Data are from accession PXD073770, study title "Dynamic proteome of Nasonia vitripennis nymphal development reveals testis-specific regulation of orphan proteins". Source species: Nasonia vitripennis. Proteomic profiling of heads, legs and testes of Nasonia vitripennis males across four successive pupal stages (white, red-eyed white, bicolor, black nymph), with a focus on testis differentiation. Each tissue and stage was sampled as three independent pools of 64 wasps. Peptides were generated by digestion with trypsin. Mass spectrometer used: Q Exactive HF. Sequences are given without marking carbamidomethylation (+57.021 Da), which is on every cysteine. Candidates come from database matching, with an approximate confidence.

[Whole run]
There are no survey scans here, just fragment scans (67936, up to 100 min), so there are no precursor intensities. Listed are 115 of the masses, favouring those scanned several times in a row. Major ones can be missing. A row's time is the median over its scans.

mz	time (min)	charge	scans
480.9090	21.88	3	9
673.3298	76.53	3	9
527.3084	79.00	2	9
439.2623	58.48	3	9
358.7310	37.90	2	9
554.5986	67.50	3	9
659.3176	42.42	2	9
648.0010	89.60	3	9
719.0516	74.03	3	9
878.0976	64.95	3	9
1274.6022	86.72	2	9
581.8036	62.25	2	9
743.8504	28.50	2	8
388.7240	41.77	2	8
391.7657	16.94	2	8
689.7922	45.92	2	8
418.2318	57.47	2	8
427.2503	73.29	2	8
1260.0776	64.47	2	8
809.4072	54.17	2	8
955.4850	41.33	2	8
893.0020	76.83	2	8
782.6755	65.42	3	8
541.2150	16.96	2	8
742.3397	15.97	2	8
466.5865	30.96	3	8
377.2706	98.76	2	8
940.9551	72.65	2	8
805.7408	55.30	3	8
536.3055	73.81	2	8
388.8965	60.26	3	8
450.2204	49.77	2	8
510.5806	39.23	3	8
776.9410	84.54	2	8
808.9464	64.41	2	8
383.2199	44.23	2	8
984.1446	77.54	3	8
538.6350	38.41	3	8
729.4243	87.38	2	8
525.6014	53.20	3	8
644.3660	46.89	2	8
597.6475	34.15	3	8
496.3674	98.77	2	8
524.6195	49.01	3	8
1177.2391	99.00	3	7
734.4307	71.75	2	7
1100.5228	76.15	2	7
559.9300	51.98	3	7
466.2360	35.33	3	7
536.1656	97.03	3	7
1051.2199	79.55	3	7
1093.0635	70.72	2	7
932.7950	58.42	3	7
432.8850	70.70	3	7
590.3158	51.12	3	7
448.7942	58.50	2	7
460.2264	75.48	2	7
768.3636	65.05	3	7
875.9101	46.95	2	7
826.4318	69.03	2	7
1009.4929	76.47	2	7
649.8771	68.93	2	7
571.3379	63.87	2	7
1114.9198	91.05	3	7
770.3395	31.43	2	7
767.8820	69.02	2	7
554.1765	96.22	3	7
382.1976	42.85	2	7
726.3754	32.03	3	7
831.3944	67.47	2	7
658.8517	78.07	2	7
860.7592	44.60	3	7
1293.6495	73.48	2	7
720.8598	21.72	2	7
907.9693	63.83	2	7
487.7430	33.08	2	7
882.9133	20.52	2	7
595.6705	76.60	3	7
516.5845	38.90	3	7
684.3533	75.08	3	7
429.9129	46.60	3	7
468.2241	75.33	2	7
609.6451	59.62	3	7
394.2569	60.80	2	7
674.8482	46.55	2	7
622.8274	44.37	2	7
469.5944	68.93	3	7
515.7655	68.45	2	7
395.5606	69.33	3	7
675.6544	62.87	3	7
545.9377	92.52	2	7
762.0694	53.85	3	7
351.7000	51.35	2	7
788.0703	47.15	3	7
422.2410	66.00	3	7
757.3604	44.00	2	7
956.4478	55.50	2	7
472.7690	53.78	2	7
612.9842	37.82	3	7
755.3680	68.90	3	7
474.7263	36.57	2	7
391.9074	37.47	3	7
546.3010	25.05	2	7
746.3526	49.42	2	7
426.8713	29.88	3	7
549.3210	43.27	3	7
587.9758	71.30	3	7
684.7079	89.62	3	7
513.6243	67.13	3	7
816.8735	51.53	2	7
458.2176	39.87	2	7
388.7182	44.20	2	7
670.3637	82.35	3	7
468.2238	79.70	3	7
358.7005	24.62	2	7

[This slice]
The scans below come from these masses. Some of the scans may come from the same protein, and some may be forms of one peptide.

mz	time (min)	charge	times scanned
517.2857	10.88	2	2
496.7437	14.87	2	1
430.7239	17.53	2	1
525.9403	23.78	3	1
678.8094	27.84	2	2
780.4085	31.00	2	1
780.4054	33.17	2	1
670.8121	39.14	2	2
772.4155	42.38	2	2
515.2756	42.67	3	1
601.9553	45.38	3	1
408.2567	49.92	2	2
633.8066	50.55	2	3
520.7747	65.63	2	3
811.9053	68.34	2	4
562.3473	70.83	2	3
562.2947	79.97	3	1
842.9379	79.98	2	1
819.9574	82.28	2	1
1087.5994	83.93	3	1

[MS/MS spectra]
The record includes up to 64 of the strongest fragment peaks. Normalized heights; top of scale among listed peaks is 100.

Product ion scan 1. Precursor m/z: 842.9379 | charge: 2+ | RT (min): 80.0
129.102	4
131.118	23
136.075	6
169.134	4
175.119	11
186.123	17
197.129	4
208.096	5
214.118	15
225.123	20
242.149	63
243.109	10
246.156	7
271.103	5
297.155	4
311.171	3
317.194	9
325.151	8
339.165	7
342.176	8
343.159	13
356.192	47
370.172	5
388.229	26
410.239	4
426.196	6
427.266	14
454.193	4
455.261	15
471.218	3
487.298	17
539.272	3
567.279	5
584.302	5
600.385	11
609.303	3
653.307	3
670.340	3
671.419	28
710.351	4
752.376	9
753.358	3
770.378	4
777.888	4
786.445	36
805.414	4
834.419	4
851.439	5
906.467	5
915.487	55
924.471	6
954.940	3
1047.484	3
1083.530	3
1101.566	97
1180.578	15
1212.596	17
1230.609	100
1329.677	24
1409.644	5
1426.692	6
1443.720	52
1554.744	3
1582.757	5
Suggested sequence: LQNVEWEDALVAAAR, confident, 99%
From: NADH-ubiquinone oxidoreductase 75 kDa subunit, mitochondrial (A0A7M7R297)
Marked peaks:
y1 175.119
int(NV-CO) 186.123
int(NV) 214.118
b2-NH3 225.123
b2 242.149
int(QN) 243.109
y2 246.156
y3 317.194
int(NVE-H2O) 325.151
b3-NH3 339.165
int(QNV) 342.176
int(NVE) 343.159
b3 356.192
y4 388.229
a4 427.266
b4 455.261
int(QNVE) 471.218
y5 487.298
b5-NH3 567.279
b5 584.302
y6 600.385
y7 671.419
b6-H2O 752.376
b6-NH3 753.358
b6 770.378
y8 786.445
precursor-NH3++ 834.419
y9 915.487
y10 1101.566
y11-H2O 1212.596
y11 1230.609
y12 1329.677
y13-NH3 1426.692
y13 1443.720
y14-NH3 1554.744

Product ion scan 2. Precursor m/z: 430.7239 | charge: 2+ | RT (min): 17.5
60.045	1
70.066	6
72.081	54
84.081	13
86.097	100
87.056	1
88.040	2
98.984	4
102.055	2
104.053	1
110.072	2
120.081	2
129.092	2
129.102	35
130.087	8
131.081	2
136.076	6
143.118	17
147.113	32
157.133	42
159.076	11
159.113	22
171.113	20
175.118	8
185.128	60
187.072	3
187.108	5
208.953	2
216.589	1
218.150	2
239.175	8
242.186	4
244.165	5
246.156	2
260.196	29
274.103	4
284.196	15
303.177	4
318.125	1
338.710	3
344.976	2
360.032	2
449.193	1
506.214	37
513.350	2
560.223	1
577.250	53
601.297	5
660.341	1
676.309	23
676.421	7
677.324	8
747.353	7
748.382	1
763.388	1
Suggested sequence: LAVAGNCR, confident, 99%
From: NADH-ubiquinone oxidoreductase 75 kDa subunit, mitochondrial (A0A7M7R297)
Marked peaks:
immonium V 72.081
immonium L/I 86.097
immonium N 87.056
int(AV-CO) 143.118
a2 157.133
int(AV) 171.113
y1 175.118
b2 185.128
b3 284.196
y2-NH3 318.125
y3 449.193
y4 506.214
y5-NH3 560.223
y5 577.250
y7 747.353

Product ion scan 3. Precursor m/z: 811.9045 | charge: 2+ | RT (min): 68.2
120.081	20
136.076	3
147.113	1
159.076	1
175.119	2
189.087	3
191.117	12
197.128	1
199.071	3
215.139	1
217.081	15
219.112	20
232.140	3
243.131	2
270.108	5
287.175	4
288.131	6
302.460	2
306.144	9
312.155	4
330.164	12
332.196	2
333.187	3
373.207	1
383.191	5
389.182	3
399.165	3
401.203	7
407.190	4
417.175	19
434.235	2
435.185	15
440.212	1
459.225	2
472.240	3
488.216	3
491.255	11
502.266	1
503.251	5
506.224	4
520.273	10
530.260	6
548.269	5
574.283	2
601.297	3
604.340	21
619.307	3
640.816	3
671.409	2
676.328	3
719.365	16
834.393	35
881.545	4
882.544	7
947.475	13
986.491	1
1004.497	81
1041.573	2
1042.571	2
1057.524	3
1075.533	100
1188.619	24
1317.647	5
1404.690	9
Suggested sequence: FASEIAGIDDLGTTGR, confident, 99%
From: NADH-ubiquinone oxidoreductase 75 kDa subunit, mitochondrial (A0A7M7R297)
Marked peaks:
immonium F 120.081
int(AS) 159.076
y1 175.119
int(SE-CO) 189.087
a2 191.117
int(SE-H2O) 199.071
int(EI-CO) 215.139
int(SE) 217.081
b2 219.112
y2 232.140
int(EI) 243.131
b3-H2O 288.131
b3 306.144
int(SEI-H2O) 312.155
int(SEI) 330.164
y3 333.187
int(LGTT) 373.207
int(ASEI) 401.203
a4 407.190
b4-H2O 417.175
y4 434.235
b4 435.185
y5 491.255
a5 520.273
b5-H2O 530.260
b5 548.269
b6-H2O 601.297
y6 604.340
b6 619.307
b7 676.328
y7 719.365
y8 834.393
y9 947.475
y10-H2O 986.491
y10 1004.497
y11-H2O 1057.524
y11 1075.533
y12 1188.619
y14 1404.690

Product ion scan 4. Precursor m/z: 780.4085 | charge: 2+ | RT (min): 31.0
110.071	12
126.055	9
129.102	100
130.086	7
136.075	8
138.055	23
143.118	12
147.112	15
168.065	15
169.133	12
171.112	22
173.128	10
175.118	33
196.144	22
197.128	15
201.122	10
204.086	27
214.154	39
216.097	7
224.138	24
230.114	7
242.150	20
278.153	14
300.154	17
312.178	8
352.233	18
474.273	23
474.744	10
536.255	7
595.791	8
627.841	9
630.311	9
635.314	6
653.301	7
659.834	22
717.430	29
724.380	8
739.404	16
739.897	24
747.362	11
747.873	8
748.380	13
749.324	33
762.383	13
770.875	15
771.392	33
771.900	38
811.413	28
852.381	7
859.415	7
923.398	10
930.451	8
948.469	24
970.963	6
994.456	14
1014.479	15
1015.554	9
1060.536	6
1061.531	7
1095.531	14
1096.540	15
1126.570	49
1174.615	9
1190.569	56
Suggested sequence: QIKPVAACAM[Oxidation]PVMK, confident, 99%
From: NADH-ubiquinone oxidoreductase 75 kDa subunit, mitochondrial (A0A7M7R297)
Marked peaks:
y1-H2O 129.102
y1-NH3 130.086
y1 147.112
a2 214.154
b2-H2O 224.138
b2 242.150
y2 278.153
b3-H2O 352.233
y4 474.273
y11++ 595.791
y12-CH4SO++ 627.841
y12++ 659.834
precursor-H2O++ 771.392
precursor-NH3++ 771.900
y7 852.381
y8-CH4SO 859.415
y8 923.398
y9-CH4SO 930.451
y9 994.456
y11-CH4SO 1126.570
y11 1190.569

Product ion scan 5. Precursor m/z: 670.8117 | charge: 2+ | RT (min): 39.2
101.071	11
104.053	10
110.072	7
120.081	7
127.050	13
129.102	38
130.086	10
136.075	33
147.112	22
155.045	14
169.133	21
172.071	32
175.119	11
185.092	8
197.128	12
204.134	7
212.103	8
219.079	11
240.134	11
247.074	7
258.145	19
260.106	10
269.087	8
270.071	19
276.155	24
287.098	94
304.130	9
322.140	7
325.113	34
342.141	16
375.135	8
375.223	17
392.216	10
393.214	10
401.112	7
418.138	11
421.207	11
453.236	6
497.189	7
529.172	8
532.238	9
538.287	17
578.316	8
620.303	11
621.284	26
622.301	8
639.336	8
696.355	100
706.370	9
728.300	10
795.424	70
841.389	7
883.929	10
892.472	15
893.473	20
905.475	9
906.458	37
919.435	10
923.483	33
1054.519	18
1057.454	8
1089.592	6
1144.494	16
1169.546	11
Suggested sequence: GNDMQVGTYVEK, confident, 99%
From: NADH-ubiquinone oxidoreductase 75 kDa subunit, mitochondrial (A0A7M7R297)
Marked peaks:
immonium Q 101.071
immonium M 104.053
y1-H2O 129.102
y1-NH3 130.086
immonium Y 136.075
y1 147.112
b2-NH3 155.045
b2 172.071
int(DM-CO) 219.079
int(DM) 247.074
y2-H2O 258.145
int(MQ) 260.106
b3-H2O 269.087
b3-NH3 270.071
y2 276.155
b3 287.098
int(GTY-H2O) 304.130
int(GTY) 322.140
int(DMQ) 375.135
y3 375.223
b4-NH3 401.112
b4 418.138
int(VGTY) 421.207
y8-H2O++ 453.236
b5-NH3 529.172
y4 538.287
y5-NH3 622.301
y5 639.336
y6 696.355
y7 795.424
y8-H2O 905.475
y8-NH3 906.458
y8 923.483
y9 1054.519
y10 1169.546
Probably mixed in: YGGKDVPNSPVSVQSVSTGK (3+, m/z 669.34): y2 204.134, y4 392.216, y6 578.316, b6 620.303, y7 706.370, y9 892.472

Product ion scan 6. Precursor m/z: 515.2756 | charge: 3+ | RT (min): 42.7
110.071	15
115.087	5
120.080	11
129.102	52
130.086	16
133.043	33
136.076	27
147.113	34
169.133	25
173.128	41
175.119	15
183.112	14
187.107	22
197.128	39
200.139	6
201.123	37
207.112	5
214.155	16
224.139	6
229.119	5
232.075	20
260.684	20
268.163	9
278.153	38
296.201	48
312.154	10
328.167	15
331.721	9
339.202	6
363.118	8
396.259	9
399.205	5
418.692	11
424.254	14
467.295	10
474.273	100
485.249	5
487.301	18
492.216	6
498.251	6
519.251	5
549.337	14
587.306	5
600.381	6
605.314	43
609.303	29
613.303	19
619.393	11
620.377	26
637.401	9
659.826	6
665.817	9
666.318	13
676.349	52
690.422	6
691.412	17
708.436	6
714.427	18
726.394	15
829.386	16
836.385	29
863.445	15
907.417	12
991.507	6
Against scan 4, the neutral mass is about 16.00 Da lighter. The peaks in common include that scan's y1, y2 and y4. Shifted by that mass: scan 4's y7 to 836.385, y8 to 907.417.
Suggested sequence: QIKPVAACAMPVMK, confident, 99%
From: NADH-ubiquinone oxidoreductase 75 kDa subunit, mitochondrial (A0A7M7R297)
Marked peaks:
y1-H2O 129.102
y1-NH3 130.086
immonium C(cam) 133.043
y1 147.113
a2 214.155
b2-H2O 224.139
int(PVA) 268.163
y2 278.153
int(MPV) 328.167
int(PVAA) 339.202
int(CAM) 363.118
int(KPVA) 396.259
int(AMPV) 399.205
y7++ 418.692
b4 467.295
y4 474.273
b5-NH3 549.337
y5 605.314
b6-H2O 619.393
b6-NH3 620.377
b6 637.401
y6 676.349
b7-H2O 690.422
b7-NH3 691.412
b7 708.436
y7 836.385
y8 907.417
Probably mixed in: EVTPEQHIQFYR (3+, m/z 516.26): y1 175.119, b2 229.119, y3 485.249, y4 613.303, y5 726.394, y6 863.445, y7 991.507

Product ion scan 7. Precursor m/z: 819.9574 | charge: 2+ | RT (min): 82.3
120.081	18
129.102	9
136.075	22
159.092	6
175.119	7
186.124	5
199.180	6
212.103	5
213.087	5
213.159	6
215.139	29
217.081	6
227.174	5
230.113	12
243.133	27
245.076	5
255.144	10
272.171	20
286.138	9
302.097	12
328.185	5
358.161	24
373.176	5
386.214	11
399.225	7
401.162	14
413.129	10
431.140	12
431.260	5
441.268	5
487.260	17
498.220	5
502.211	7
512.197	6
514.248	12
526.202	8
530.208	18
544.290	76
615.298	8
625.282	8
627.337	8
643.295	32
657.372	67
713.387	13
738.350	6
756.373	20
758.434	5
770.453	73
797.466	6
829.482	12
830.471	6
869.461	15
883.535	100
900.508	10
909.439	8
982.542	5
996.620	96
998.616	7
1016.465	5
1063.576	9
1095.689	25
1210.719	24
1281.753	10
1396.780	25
Suggested sequence: IEDADVILLIGTNPR, confident, 99%
From: NADH-ubiquinone oxidoreductase 75 kDa subunit, mitochondrial (A0A7M7R297)
Marked peaks:
y1 175.119
int(IL-CO) 199.180
int(NP) 212.103
int(VI) 213.159
a2 215.139
int(ED-CO) 217.081
int(IL) 227.174
b2 243.133
int(ED) 245.076
y2-NH3 255.144
y2 272.171
int(ADV) 286.138
int(DAD) 302.097
int(DVI) 328.185
b3 358.161
y3 386.214
int(ADVI) 399.225
int(EDAD) 431.140
int(DVIL) 441.268
y4 487.260
y5 544.290
a6 615.298
b6-H2O 625.282
b6 643.295
y6 657.372
b7 756.373
y7 770.453
b8 869.461
y8 883.535
b9 982.542
y9 996.620
y10 1095.689
y11 1210.719
y12 1281.753
y13 1396.780

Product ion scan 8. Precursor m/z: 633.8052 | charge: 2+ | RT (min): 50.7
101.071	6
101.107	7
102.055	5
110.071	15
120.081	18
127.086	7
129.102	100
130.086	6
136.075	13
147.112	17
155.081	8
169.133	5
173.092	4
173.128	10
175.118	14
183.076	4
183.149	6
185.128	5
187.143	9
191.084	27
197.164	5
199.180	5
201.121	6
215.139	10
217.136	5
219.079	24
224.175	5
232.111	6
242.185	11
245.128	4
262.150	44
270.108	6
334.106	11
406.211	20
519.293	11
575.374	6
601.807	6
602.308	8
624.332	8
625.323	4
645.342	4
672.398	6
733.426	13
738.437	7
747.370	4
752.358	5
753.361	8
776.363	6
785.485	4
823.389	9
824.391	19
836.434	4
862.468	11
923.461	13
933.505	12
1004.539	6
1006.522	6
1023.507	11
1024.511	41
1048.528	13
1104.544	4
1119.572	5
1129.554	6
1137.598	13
Suggested sequence: M[Oxidation]ADAETLICVK, confident, 99%
From: NADH-ubiquinone oxidoreductase 75 kDa subunit, mitochondrial (A0A7M7R297)
Marked peaks:
immonium K 101.107
immonium E 102.055
y1-H2O 129.102
y1-NH3 130.086
y1 147.112
b2-CH4SO 155.081
a2 191.084
b2 219.079
b3-CH4SO 270.108
b3 334.106
y3 406.211
y4 519.293
precursor-CH4SO++ 601.807
precursor-CH4SO++ isotope 602.308
y6 733.426
y7 862.468
y8 933.505
y9 1048.528
y10 1119.572

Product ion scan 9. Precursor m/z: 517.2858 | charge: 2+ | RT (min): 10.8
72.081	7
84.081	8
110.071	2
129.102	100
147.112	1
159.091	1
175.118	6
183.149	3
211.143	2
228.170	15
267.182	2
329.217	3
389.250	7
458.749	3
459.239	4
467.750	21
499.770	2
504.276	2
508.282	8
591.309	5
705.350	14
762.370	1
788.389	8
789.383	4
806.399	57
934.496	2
Suggested sequence: VKTNSDLTR, confident, 99%
From: NADH-ubiquinone oxidoreductase 75 kDa subunit, mitochondrial (A0A7M7R297)
Marked peaks:
immonium V 72.081
immonium K-NH3 84.081
y1 175.118
b2-NH3 211.143
b2 228.170
b3 329.217
y3 389.250
y8-H2O++ 458.749
y8-NH3++ 459.239
y8++ 467.750
y4 504.276
precursor-H2O++ 508.282
y5 591.309
y6 705.350
y7-H2O 788.389
y7 806.399
y8 934.496

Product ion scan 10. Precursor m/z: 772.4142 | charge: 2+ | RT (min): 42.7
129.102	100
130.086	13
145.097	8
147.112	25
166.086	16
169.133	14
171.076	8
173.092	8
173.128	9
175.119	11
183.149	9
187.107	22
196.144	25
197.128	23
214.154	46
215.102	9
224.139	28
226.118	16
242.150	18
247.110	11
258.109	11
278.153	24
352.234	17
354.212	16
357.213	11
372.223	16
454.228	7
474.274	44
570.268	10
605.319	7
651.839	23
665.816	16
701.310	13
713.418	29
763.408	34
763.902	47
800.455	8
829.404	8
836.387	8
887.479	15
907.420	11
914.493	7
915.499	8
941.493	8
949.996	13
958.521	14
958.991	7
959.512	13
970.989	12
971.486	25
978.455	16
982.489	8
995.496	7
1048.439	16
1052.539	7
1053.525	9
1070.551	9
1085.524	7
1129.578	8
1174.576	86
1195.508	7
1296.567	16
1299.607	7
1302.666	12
The same neutral mass as scan 6, in a different charge state and at about the same time. The peaks in common include that scan's y1, y2, y4, y5, y7 and y8.
Suggested sequence: QIKPVAACAMPVMK, confident, 99%
From: NADH-ubiquinone oxidoreductase 75 kDa subunit, mitochondrial (A0A7M7R297)
Marked peaks:
y1-H2O 129.102
y1-NH3 130.086
y1 147.112
int(PV-CO) 169.133
int(PV) 197.128
a2 214.154
b2-H2O 224.139
b2 242.150
y2 278.153
b3-H2O 352.234
y4 474.274
int(PVAACA) 570.268
y5 605.319
y12++ 651.839
precursor-H2O++ 763.408
precursor-NH3++ 763.902
y7 836.387
y8 907.420
y9 978.455
b10-H2O 1052.539
b10-NH3 1053.525
b10 1070.551
y11 1174.576
y12 1302.666

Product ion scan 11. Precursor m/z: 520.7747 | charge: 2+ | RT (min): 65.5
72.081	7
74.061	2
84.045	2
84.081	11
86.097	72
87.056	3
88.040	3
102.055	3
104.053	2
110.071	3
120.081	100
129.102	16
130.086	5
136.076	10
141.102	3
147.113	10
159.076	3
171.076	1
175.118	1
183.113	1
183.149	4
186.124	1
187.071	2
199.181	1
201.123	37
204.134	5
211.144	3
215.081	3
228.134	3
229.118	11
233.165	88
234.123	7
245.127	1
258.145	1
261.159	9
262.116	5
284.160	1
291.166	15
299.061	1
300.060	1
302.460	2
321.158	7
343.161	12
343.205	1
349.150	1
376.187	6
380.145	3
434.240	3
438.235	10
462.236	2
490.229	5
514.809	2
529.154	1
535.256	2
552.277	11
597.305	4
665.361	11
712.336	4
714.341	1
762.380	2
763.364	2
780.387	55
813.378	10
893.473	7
Suggested sequence: FIDINFSGK, confident, 99%
From: NADH-ubiquinone oxidoreductase 75 kDa subunit, mitochondrial (A0A7M7R297)
Marked peaks:
immonium K-NH3 84.081
immonium L/I 86.097
immonium N 87.056
immonium D 88.040
immonium F 120.081
y1-H2O 129.102
y1-NH3 130.086
y1 147.113
y2-H2O 186.124
int(ID-CO) 201.123
y2 204.134
int(IN) 228.134
int(ID) 229.118
a2 233.165
int(NF-CO) 234.123
b2 261.159
int(NF) 262.116
y3 291.166
int(DIN) 343.161
int(NFS) 349.150
b3 376.187
y4 438.235
int(INFS) 462.236
int(DINF) 490.229
y5-NH3 535.256
y5 552.277
y6 665.361
y7-H2O 762.380
y7-NH3 763.364
y7 780.387
y8 893.473

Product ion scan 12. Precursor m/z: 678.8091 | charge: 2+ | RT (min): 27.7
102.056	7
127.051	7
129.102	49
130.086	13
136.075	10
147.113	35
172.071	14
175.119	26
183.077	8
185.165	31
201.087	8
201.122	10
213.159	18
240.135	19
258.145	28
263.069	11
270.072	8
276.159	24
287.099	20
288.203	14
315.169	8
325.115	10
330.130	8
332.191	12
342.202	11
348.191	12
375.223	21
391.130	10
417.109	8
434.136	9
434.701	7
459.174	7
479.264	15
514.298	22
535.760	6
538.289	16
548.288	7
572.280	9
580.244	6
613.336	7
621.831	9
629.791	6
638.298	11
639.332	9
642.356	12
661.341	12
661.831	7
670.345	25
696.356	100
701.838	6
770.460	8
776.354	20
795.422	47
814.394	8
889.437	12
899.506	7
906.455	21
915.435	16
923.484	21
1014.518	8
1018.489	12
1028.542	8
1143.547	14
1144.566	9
Compared with scan 5, the neutral mass is about 15.99 Da heavier. Shared peaks include scan 5's y1, y2, y3, y4, y5, y6, y7 and y8. Shifted by that mass: that scan's b4 to 434.136.
Suggested sequence: GNDM[Oxidation]QVGTYVEK, confident, 99%
From: NADH-ubiquinone oxidoreductase 75 kDa subunit, mitochondrial (A0A7M7R297)
Marked peaks:
immonium E 102.056
y1-H2O 129.102
y1-NH3 130.086
immonium Y 136.075
y1 147.113
b2 172.071
y2-H2O 258.145
int(DM[Oxidation]) 263.069
b3-NH3 270.072
y2 276.159
b3 287.099
y3 375.223
int(DM[Oxidation]Q) 391.130
b4-NH3 417.109
b4 434.136
y9++ 535.760
y4 538.289
y5 639.332
y6 696.356
y7 795.422
y8-NH3 906.455
y8 923.484

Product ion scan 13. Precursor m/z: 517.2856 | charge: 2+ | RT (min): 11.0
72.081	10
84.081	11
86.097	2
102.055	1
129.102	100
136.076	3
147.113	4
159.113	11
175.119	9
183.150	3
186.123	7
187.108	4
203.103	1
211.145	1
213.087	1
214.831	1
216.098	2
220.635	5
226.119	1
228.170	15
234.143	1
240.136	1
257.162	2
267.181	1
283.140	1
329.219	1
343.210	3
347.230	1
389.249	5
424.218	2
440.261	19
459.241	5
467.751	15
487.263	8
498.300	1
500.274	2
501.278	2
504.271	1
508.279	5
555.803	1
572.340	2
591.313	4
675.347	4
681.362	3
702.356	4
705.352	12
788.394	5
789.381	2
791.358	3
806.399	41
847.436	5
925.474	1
Same precursor as scan 9 and at about the same time. Shared peaks include scan 9's b2, b3, y1, y3, y5, y6, y7 and y8++.
Suggested sequence: VKTNSDLTR, confident, 99%
From: NADH-ubiquinone oxidoreductase 75 kDa subunit, mitochondrial (A0A7M7R297)
Marked peaks:
immonium V 72.081
immonium K-NH3 84.081
immonium L/I 86.097
y1 175.119
b2-NH3 211.145
b2 228.170
b3 329.219
y3 389.249
y8-NH3++ 459.241
y8++ 467.751
precursor-H2O++ 508.279
y5 591.313
y6 705.352
y7-H2O 788.394
y7 806.399

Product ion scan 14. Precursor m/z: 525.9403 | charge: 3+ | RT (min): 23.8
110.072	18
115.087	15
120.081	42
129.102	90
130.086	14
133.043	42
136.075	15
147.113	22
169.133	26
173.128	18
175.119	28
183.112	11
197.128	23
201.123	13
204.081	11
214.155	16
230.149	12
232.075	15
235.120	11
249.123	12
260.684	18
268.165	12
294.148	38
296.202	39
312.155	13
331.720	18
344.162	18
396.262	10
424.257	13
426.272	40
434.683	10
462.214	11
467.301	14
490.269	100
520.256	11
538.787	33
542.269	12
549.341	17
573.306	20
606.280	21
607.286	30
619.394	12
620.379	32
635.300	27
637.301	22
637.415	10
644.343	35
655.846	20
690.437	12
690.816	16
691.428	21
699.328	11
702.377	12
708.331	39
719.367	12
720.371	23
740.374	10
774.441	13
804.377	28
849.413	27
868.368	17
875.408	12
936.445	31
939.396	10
Compared with scan 4, this peptide measures about 16.00 Da heavier. Recurring here: scan 4's y1. Moved by the same mass: scan 4's y2 to 294.148, y4 to 490.269, y7 to 868.368, y8 to 939.396.
Suggested sequence: QIKPVAACAM[Oxidation]PVM[Oxidation]K, confident, 99%
From: NADH-ubiquinone oxidoreductase 75 kDa subunit, mitochondrial (A0A7M7R297)
Marked peaks:
y1-H2O 129.102
y1-NH3 130.086
immonium C(cam) 133.043
y1 147.113
a2 214.155
y2-CH4SO 230.149
int(PVA) 268.165
y2 294.148
int(M[Oxidation]PV) 344.162
int(KPVA) 396.262
y4-CH4SO 426.272
y7++ 434.683
b4 467.301
y4 490.269
precursor-NH3+++ 520.256
b5-NH3 549.341
y5-CH4SO 573.306
b6-H2O 619.394
b6-NH3 620.379
y5 637.301
b6 637.415
y6-CH4SO 644.343
b7-H2O 690.437
y6 708.331
y7-CH4SO 804.377
y7 868.368
y8-CH4SO 875.408
y8 939.396

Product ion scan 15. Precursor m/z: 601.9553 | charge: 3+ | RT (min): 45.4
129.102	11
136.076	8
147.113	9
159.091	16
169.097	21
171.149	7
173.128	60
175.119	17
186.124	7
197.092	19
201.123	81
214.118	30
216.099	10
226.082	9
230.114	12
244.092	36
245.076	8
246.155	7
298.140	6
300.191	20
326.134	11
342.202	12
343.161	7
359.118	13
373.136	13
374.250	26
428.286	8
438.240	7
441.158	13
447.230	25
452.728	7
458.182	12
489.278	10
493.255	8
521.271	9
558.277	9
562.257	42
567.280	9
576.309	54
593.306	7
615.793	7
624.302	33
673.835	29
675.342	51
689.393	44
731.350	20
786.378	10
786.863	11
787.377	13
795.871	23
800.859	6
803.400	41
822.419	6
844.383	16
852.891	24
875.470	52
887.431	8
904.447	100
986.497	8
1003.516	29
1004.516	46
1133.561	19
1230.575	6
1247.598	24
Suggested sequence: VNEDVNEEWLSDKAR, confident, 99%
From: NADH-ubiquinone oxidoreductase 75 kDa subunit, mitochondrial (A0A7M7R297)
Marked peaks:
immonium W 159.091
y1 175.119
a2 186.124
b2-NH3 197.092
b2 214.118
int(NE-CO) 216.099
int(NE-H2O) 226.082
int(NE) 244.092
int(ED) 245.076
y2 246.155
b3-NH3 326.134
b3 343.161
int(NED) 359.118
int(NEE) 373.136
y3 374.250
y7++ 438.240
b4-NH3 441.158
b4 458.182
y4 489.278
y9-H2O++ 558.277
y9++ 567.280
y5 576.309
y10-NH3++ 615.793
y10++ 624.302
y11++ 673.835
y6 689.393
y12++ 731.350
y13-H2O++ 786.863
y13++ 795.871
y14-NH3++ 844.383
y14++ 852.891
y7 875.470
y8-H2O 986.497
y8 1004.516
y9 1133.561
y10-NH3 1230.575
y10 1247.598
Probably mixed in: SLVTQLDGNTR (2+, m/z 602.32): b2 201.123, b3 300.191, y4 447.230, y5 562.257, y6 675.342, y7 803.400, y8 904.447, y9 1003.516

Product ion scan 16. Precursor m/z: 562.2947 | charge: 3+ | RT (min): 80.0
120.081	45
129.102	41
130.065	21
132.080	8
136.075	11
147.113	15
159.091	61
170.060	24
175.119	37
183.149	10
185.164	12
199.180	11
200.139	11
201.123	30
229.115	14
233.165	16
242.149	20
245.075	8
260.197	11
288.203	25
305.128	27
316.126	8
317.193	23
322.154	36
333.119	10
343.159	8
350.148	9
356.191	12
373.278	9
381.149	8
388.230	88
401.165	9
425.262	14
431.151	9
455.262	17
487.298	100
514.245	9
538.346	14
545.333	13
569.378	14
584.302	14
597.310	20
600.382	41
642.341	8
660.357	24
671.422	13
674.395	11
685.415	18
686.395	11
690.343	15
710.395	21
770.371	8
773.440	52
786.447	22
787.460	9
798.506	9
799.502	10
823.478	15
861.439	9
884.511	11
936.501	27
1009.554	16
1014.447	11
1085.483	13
Same neutral mass as scan 1, at another charge and at about the same time. Recurring here: that scan's b5, y1, y3, y4, y5, y6, y7 and y8.
Suggested sequence: LQNVEWEDALVAAAR, confident, 99%
From: NADH-ubiquinone oxidoreductase 75 kDa subunit, mitochondrial (A0A7M7R297)
Marked peaks:
immonium W 159.091
y1 175.119
b2 242.149
y3 317.193
int(NVE) 343.159
b3 356.191
y4 388.230
b4 455.262
y5 487.298
b5 584.302
y6 600.382
y7 671.422
y8 786.447
b8 1014.447
b9 1085.483
Probably mixed in: AKLEEALQLFILHR (3+, m/z 561.00): b2 200.139, y3 425.262, y4 538.346, b6 642.341, y5 685.415

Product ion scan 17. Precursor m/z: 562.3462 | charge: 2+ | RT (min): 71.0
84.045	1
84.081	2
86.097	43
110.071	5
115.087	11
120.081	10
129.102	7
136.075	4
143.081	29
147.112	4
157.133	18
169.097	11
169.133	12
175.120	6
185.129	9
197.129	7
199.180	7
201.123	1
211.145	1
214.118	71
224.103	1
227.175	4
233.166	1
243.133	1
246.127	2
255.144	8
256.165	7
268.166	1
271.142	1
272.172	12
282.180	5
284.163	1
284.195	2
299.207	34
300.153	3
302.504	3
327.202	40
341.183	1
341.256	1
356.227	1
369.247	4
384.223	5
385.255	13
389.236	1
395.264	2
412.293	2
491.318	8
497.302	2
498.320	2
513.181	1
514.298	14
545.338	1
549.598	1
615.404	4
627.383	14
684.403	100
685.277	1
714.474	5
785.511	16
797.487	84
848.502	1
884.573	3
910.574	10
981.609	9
Suggested sequence: AAAIIGIEIPR, confident, 99%
From: NADH-ubiquinone oxidoreductase 75 kDa subunit, mitochondrial (A0A7M7R297)
Marked peaks:
immonium E-H2O 84.045
immonium L/I 86.097
a2 115.087
b2 143.081
int(AI-CO) 157.133
y1 175.120
int(AI) 185.129
int(II-CO) 199.180
int(IP) 211.145
b3 214.118
int(II) 227.175
int(IE) 243.133
y2-NH3 255.144
int(AAI) 256.165
y2 272.172
int(IIG) 284.195
a4 299.207
int(GIE) 300.153
b4 327.202
int(AAII) 369.247
y3 385.255
y4 514.298
y5 627.383
y6 684.403
y7 797.487
y8 910.574
y9 981.609

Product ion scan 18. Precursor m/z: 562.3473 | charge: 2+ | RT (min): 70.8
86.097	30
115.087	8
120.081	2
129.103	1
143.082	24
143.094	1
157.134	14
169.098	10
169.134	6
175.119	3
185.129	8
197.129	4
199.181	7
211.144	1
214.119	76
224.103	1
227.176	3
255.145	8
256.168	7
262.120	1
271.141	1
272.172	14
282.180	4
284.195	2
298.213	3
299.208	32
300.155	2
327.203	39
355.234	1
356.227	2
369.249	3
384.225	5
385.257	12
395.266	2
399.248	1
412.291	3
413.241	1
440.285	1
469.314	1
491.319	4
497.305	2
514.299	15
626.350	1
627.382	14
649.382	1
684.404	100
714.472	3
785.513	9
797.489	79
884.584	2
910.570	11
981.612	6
The same precursor as scan 17 and at about the same time. Shared peaks include that scan's y2, y3, y4, y5, y6, y7, y8 and y9.
Suggested sequence: AAAIIGIEIPR, confident, 99%
From: NADH-ubiquinone oxidoreductase 75 kDa subunit, mitochondrial (A0A7M7R297)
Marked peaks:
immonium L/I 86.097
a2 115.087
b2 143.082
int(AI-CO) 157.134
y1 175.119
int(AI) 185.129
int(II-CO) 199.181
int(IP) 211.144
b3 214.119
int(II) 227.176
y2-NH3 255.145
int(AAI) 256.168
y2 272.172
int(IIG) 284.195
int(AII) 298.213
a4 299.208
int(GIE) 300.155
b4 327.203
int(AIIG) 355.234
int(AAII) 369.249
y3 385.257
y7++ 399.248
a5 412.291
int(IGIE) 413.241
b5 440.285
a6 469.314
b6 497.305
y4 514.299
y5 627.382
y6 684.404
y7 797.489
y8 910.570
y9 981.612

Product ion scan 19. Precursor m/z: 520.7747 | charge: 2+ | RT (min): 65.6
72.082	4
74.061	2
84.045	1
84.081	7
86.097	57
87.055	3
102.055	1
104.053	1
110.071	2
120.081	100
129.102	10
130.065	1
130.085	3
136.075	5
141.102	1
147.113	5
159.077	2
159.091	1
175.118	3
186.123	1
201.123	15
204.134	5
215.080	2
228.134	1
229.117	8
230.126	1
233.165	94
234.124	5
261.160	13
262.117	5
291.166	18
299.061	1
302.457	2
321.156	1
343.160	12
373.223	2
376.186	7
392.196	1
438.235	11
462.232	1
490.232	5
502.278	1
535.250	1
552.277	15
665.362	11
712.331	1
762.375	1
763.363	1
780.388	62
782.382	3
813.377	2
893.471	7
The same precursor as scan 11 and at about the same time. Recurring here: scan 11's y1, y2, y3, y4, y5, y6, y7 and y8.
Suggested sequence: FIDINFSGK, confident, 99%
From: NADH-ubiquinone oxidoreductase 75 kDa subunit, mitochondrial (A0A7M7R297)
Marked peaks:
immonium K-NH3 84.081
immonium L/I 86.097
immonium N 87.055
immonium F 120.081
y1-H2O 129.102
y1-NH3 130.085
y1 147.113
y2-H2O 186.123
int(ID-CO) 201.123
y2 204.134
int(IN) 228.134
int(ID) 229.117
a2 233.165
int(NF-CO) 234.124
b2 261.160
int(NF) 262.117
y3 291.166
int(DIN) 343.160
b3 376.186
y4 438.235
int(INFS) 462.232
int(DINF) 490.232
y5-NH3 535.250
y5 552.277
y6 665.362
y7-H2O 762.375
y7-NH3 763.363
y7 780.388
y8 893.471

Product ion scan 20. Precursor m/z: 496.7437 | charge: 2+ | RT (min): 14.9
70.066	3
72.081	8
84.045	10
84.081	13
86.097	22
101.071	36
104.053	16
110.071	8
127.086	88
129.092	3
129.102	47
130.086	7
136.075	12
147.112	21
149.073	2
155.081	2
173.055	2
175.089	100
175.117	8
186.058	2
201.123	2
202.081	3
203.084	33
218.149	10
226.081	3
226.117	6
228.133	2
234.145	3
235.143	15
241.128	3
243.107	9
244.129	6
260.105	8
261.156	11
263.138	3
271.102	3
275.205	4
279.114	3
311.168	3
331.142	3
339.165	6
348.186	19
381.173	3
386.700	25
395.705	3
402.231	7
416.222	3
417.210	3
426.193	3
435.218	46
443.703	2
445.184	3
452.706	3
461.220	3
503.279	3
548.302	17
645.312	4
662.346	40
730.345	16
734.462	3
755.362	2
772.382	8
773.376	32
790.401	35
Suggested sequence: AMQNLSSNK, confident, 99%
From: NADH-ubiquinone oxidoreductase 75 kDa subunit, mitochondrial (A0A7M7R297)
Marked peaks:
immonium Q-NH3 84.045
immonium K-NH3 84.081
immonium L/I 86.097
immonium Q 101.071
immonium M 104.053
y1-H2O 129.102
y1-NH3 130.086
y1 147.112
a2 175.089
int(LS) 201.123
int(SN) 202.081
b2 203.084
int(NL) 228.133
int(QN) 243.107
y2-NH3 244.129
int(MQ) 260.105
y2 261.156
b3 331.142
y3 348.186
y7-H2O++ 386.700
y7++ 395.705
y4-H2O 417.210
y4 435.218
b4 445.184
y8++ 461.220
y5 548.302
y6 662.346
y7-NH3 773.376
y7 790.401

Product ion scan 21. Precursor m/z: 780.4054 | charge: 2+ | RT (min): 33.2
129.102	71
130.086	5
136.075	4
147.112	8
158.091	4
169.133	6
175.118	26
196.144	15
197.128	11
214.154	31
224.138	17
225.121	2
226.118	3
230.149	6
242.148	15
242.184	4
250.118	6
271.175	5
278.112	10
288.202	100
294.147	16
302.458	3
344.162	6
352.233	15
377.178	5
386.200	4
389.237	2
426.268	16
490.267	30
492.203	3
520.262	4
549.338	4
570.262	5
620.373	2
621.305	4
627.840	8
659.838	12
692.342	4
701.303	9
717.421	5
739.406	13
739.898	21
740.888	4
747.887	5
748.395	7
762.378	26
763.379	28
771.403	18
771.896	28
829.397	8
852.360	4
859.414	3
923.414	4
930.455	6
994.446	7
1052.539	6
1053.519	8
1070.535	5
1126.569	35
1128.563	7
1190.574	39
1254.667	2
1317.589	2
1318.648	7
Same precursor as scan 4, but 2 min later. A modification may sit on another residue here, which would move the fragments between the two sites. Shared peaks include that scan's b2, y1, y8, y9, y11 and y12++.
Suggested sequence: QIKPVAACAMPVM[Oxidation]K, confident, 99%
From: NADH-ubiquinone oxidoreductase 75 kDa subunit, mitochondrial (A0A7M7R297)
Marked peaks:
y1-H2O 129.102
y1-NH3 130.086
y1 147.112
a2 214.154
b2-H2O 224.138
b2-NH3 225.121
y2-CH4SO 230.149
b2 242.148
y2 294.147
int(PVM[Oxidation]) 344.162
b3-H2O 352.233
y4-CH4SO 426.268
y4 490.267
b5-NH3 549.338
b6-NH3 620.373
y5 621.305
y12++ 659.838
y6 692.342
precursor-H2O++ 771.403
precursor-NH3++ 771.896
y8-CH4SO 859.414
y8 923.414
y9 994.446
b10-H2O 1052.539
b10-NH3 1053.519
b10 1070.535
y11-CH4SO 1126.569
y11 1190.574
y12-CH4SO 1254.667
y12 1318.648

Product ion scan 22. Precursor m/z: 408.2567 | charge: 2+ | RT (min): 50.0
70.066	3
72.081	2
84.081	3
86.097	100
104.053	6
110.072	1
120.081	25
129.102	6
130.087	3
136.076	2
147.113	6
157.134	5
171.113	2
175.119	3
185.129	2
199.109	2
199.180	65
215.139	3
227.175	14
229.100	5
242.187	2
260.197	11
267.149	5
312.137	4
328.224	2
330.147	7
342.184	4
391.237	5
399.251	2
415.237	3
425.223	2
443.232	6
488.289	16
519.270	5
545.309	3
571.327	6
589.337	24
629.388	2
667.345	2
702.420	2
Suggested sequence: LITPMLK, confident, 99%
From: NADH-ubiquinone oxidoreductase 75 kDa subunit, mitochondrial (A0A7M7R297)
Marked peaks:
immonium P 70.066
immonium K-NH3 84.081
immonium L/I 86.097
immonium M 104.053
y1-H2O 129.102
y1-NH3 130.087
y1 147.113
int(TP-CO) 171.113
int(TP) 199.109
a2 199.180
int(IT) 215.139
b2 227.175
int(PM) 229.100
y2-H2O 242.187
y2 260.197
int(TPM-H2O) 312.137
b3 328.224
int(TPM) 330.147
int(PML) 342.184
y3 391.237
precursor-H2O++ 399.251
int(ITPM) 443.232
y4 488.289
y5-H2O 571.327
y5 589.337
y6 702.420

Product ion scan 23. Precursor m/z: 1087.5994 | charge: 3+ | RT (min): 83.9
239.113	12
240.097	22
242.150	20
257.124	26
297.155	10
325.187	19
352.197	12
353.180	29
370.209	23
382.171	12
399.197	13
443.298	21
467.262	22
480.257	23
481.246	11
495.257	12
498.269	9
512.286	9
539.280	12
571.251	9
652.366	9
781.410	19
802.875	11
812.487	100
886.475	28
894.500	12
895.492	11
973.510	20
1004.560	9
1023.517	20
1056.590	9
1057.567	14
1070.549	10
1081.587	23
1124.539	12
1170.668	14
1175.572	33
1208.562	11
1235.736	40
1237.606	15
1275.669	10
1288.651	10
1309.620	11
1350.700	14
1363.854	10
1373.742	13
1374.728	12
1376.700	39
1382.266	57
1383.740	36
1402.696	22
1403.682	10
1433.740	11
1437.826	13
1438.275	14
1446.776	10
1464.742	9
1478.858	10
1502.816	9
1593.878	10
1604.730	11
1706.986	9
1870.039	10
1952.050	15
Suggested sequence: QQIQPAQELIELYIDDKPVQVPPGTTVLK, fairly confident, 90%
From: NADH-ubiquinone oxidoreductase 75 kDa subunit, mitochondrial (A0A7M7R297)
Marked peaks:
b2-H2O 239.113
b2-NH3 240.097
int(QI) 242.150
b2 257.124
int(QPA) 297.155
int(PVQ) 325.187
b3-H2O 352.197
b3-NH3 353.180
b3 370.209
int(QIQP) 467.262
b4-H2O 480.257
b4-NH3 481.246
b4 498.269
int(PAQEL) 539.280
int(PAQELI) 652.366
y8 812.487
y19++ 1056.590
precursor-H2O+++ 1081.587
y12 1235.736
b24++ 1350.700
y13 1363.854
b12-H2O 1373.742
b12-NH3 1374.728
y25++ 1382.266
y14 1478.858
y27++ 1502.816
y15 1593.878
y16 1706.986
y17 1870.039

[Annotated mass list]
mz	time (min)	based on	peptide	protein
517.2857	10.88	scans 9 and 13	VKTNSDLTR	NADH-ubiquinone oxidoreductase 75 kDa subunit, mitochondrial (A0A7M7R297)
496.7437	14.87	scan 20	AMQNLSSNK	NADH-ubiquinone oxidoreductase 75 kDa subunit, mitochondrial (A0A7M7R297)
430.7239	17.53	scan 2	LAVAGNCR	NADH-ubiquinone oxidoreductase 75 kDa subunit, mitochondrial (A0A7M7R297)
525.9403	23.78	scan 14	QIKPVAACAM[Oxidation]PVM[Oxidation]K	NADH-ubiquinone oxidoreductase 75 kDa subunit, mitochondrial (A0A7M7R297)
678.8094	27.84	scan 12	GNDM[Oxidation]QVGTYVEK	NADH-ubiquinone oxidoreductase 75 kDa subunit, mitochondrial (A0A7M7R297)
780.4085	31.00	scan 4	QIKPVAACAM[Oxidation]PVMK	NADH-ubiquinone oxidoreductase 75 kDa subunit, mitochondrial (A0A7M7R297)
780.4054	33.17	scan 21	QIKPVAACAMPVM[Oxidation]K	NADH-ubiquinone oxidoreductase 75 kDa subunit, mitochondrial (A0A7M7R297)
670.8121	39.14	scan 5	GNDMQVGTYVEK	NADH-ubiquinone oxidoreductase 75 kDa subunit, mitochondrial (A0A7M7R297)
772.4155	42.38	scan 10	QIKPVAACAMPVMK	NADH-ubiquinone oxidoreductase 75 kDa subunit, mitochondrial (A0A7M7R297)
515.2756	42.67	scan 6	QIKPVAACAMPVMK	NADH-ubiquinone oxidoreductase 75 kDa subunit, mitochondrial (A0A7M7R297)
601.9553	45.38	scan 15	VNEDVNEEWLSDKAR	NADH-ubiquinone oxidoreductase 75 kDa subunit, mitochondrial (A0A7M7R297)
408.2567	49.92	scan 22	LITPMLK	NADH-ubiquinone oxidoreductase 75 kDa subunit, mitochondrial (A0A7M7R297)
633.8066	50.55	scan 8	M[Oxidation]ADAETLICVK	NADH-ubiquinone oxidoreductase 75 kDa subunit, mitochondrial (A0A7M7R297)
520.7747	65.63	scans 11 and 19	FIDINFSGK	NADH-ubiquinone oxidoreductase 75 kDa subunit, mitochondrial (A0A7M7R297)
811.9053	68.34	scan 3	FASEIAGIDDLGTTGR	NADH-ubiquinone oxidoreductase 75 kDa subunit, mitochondrial (A0A7M7R297)
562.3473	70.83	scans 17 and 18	AAAIIGIEIPR	NADH-ubiquinone oxidoreductase 75 kDa subunit, mitochondrial (A0A7M7R297)
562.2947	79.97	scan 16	LQNVEWEDALVAAAR	NADH-ubiquinone oxidoreductase 75 kDa subunit, mitochondrial (A0A7M7R297)
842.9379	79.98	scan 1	LQNVEWEDALVAAAR	NADH-ubiquinone oxidoreductase 75 kDa subunit, mitochondrial (A0A7M7R297)
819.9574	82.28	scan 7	IEDADVILLIGTNPR	NADH-ubiquinone oxidoreductase 75 kDa subunit, mitochondrial (A0A7M7R297)
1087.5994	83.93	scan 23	QQIQPAQELIELYIDDKPVQVPPGTTVLK	NADH-ubiquinone oxidoreductase 75 kDa subunit, mitochondrial (A0A7M7R297)

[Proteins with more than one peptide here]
- Scans 1, 2, 3, 4, 5, 6, 7, 8, 9, 10, 11, 12, 13, 14, 15, 16, 17, 18, 19, 20, 21, 22 and 23: 14 peptides of NADH-ubiquinone oxidoreductase 75 kDa subunit, mitochondrial (A0A7M7R297). These scans cover residues 30-69, 76-83, 92-105, 109-117, 160-168, 196-223, 288-302, 313-319, 324-347, 355-365 and 404-418 of its 729 residues.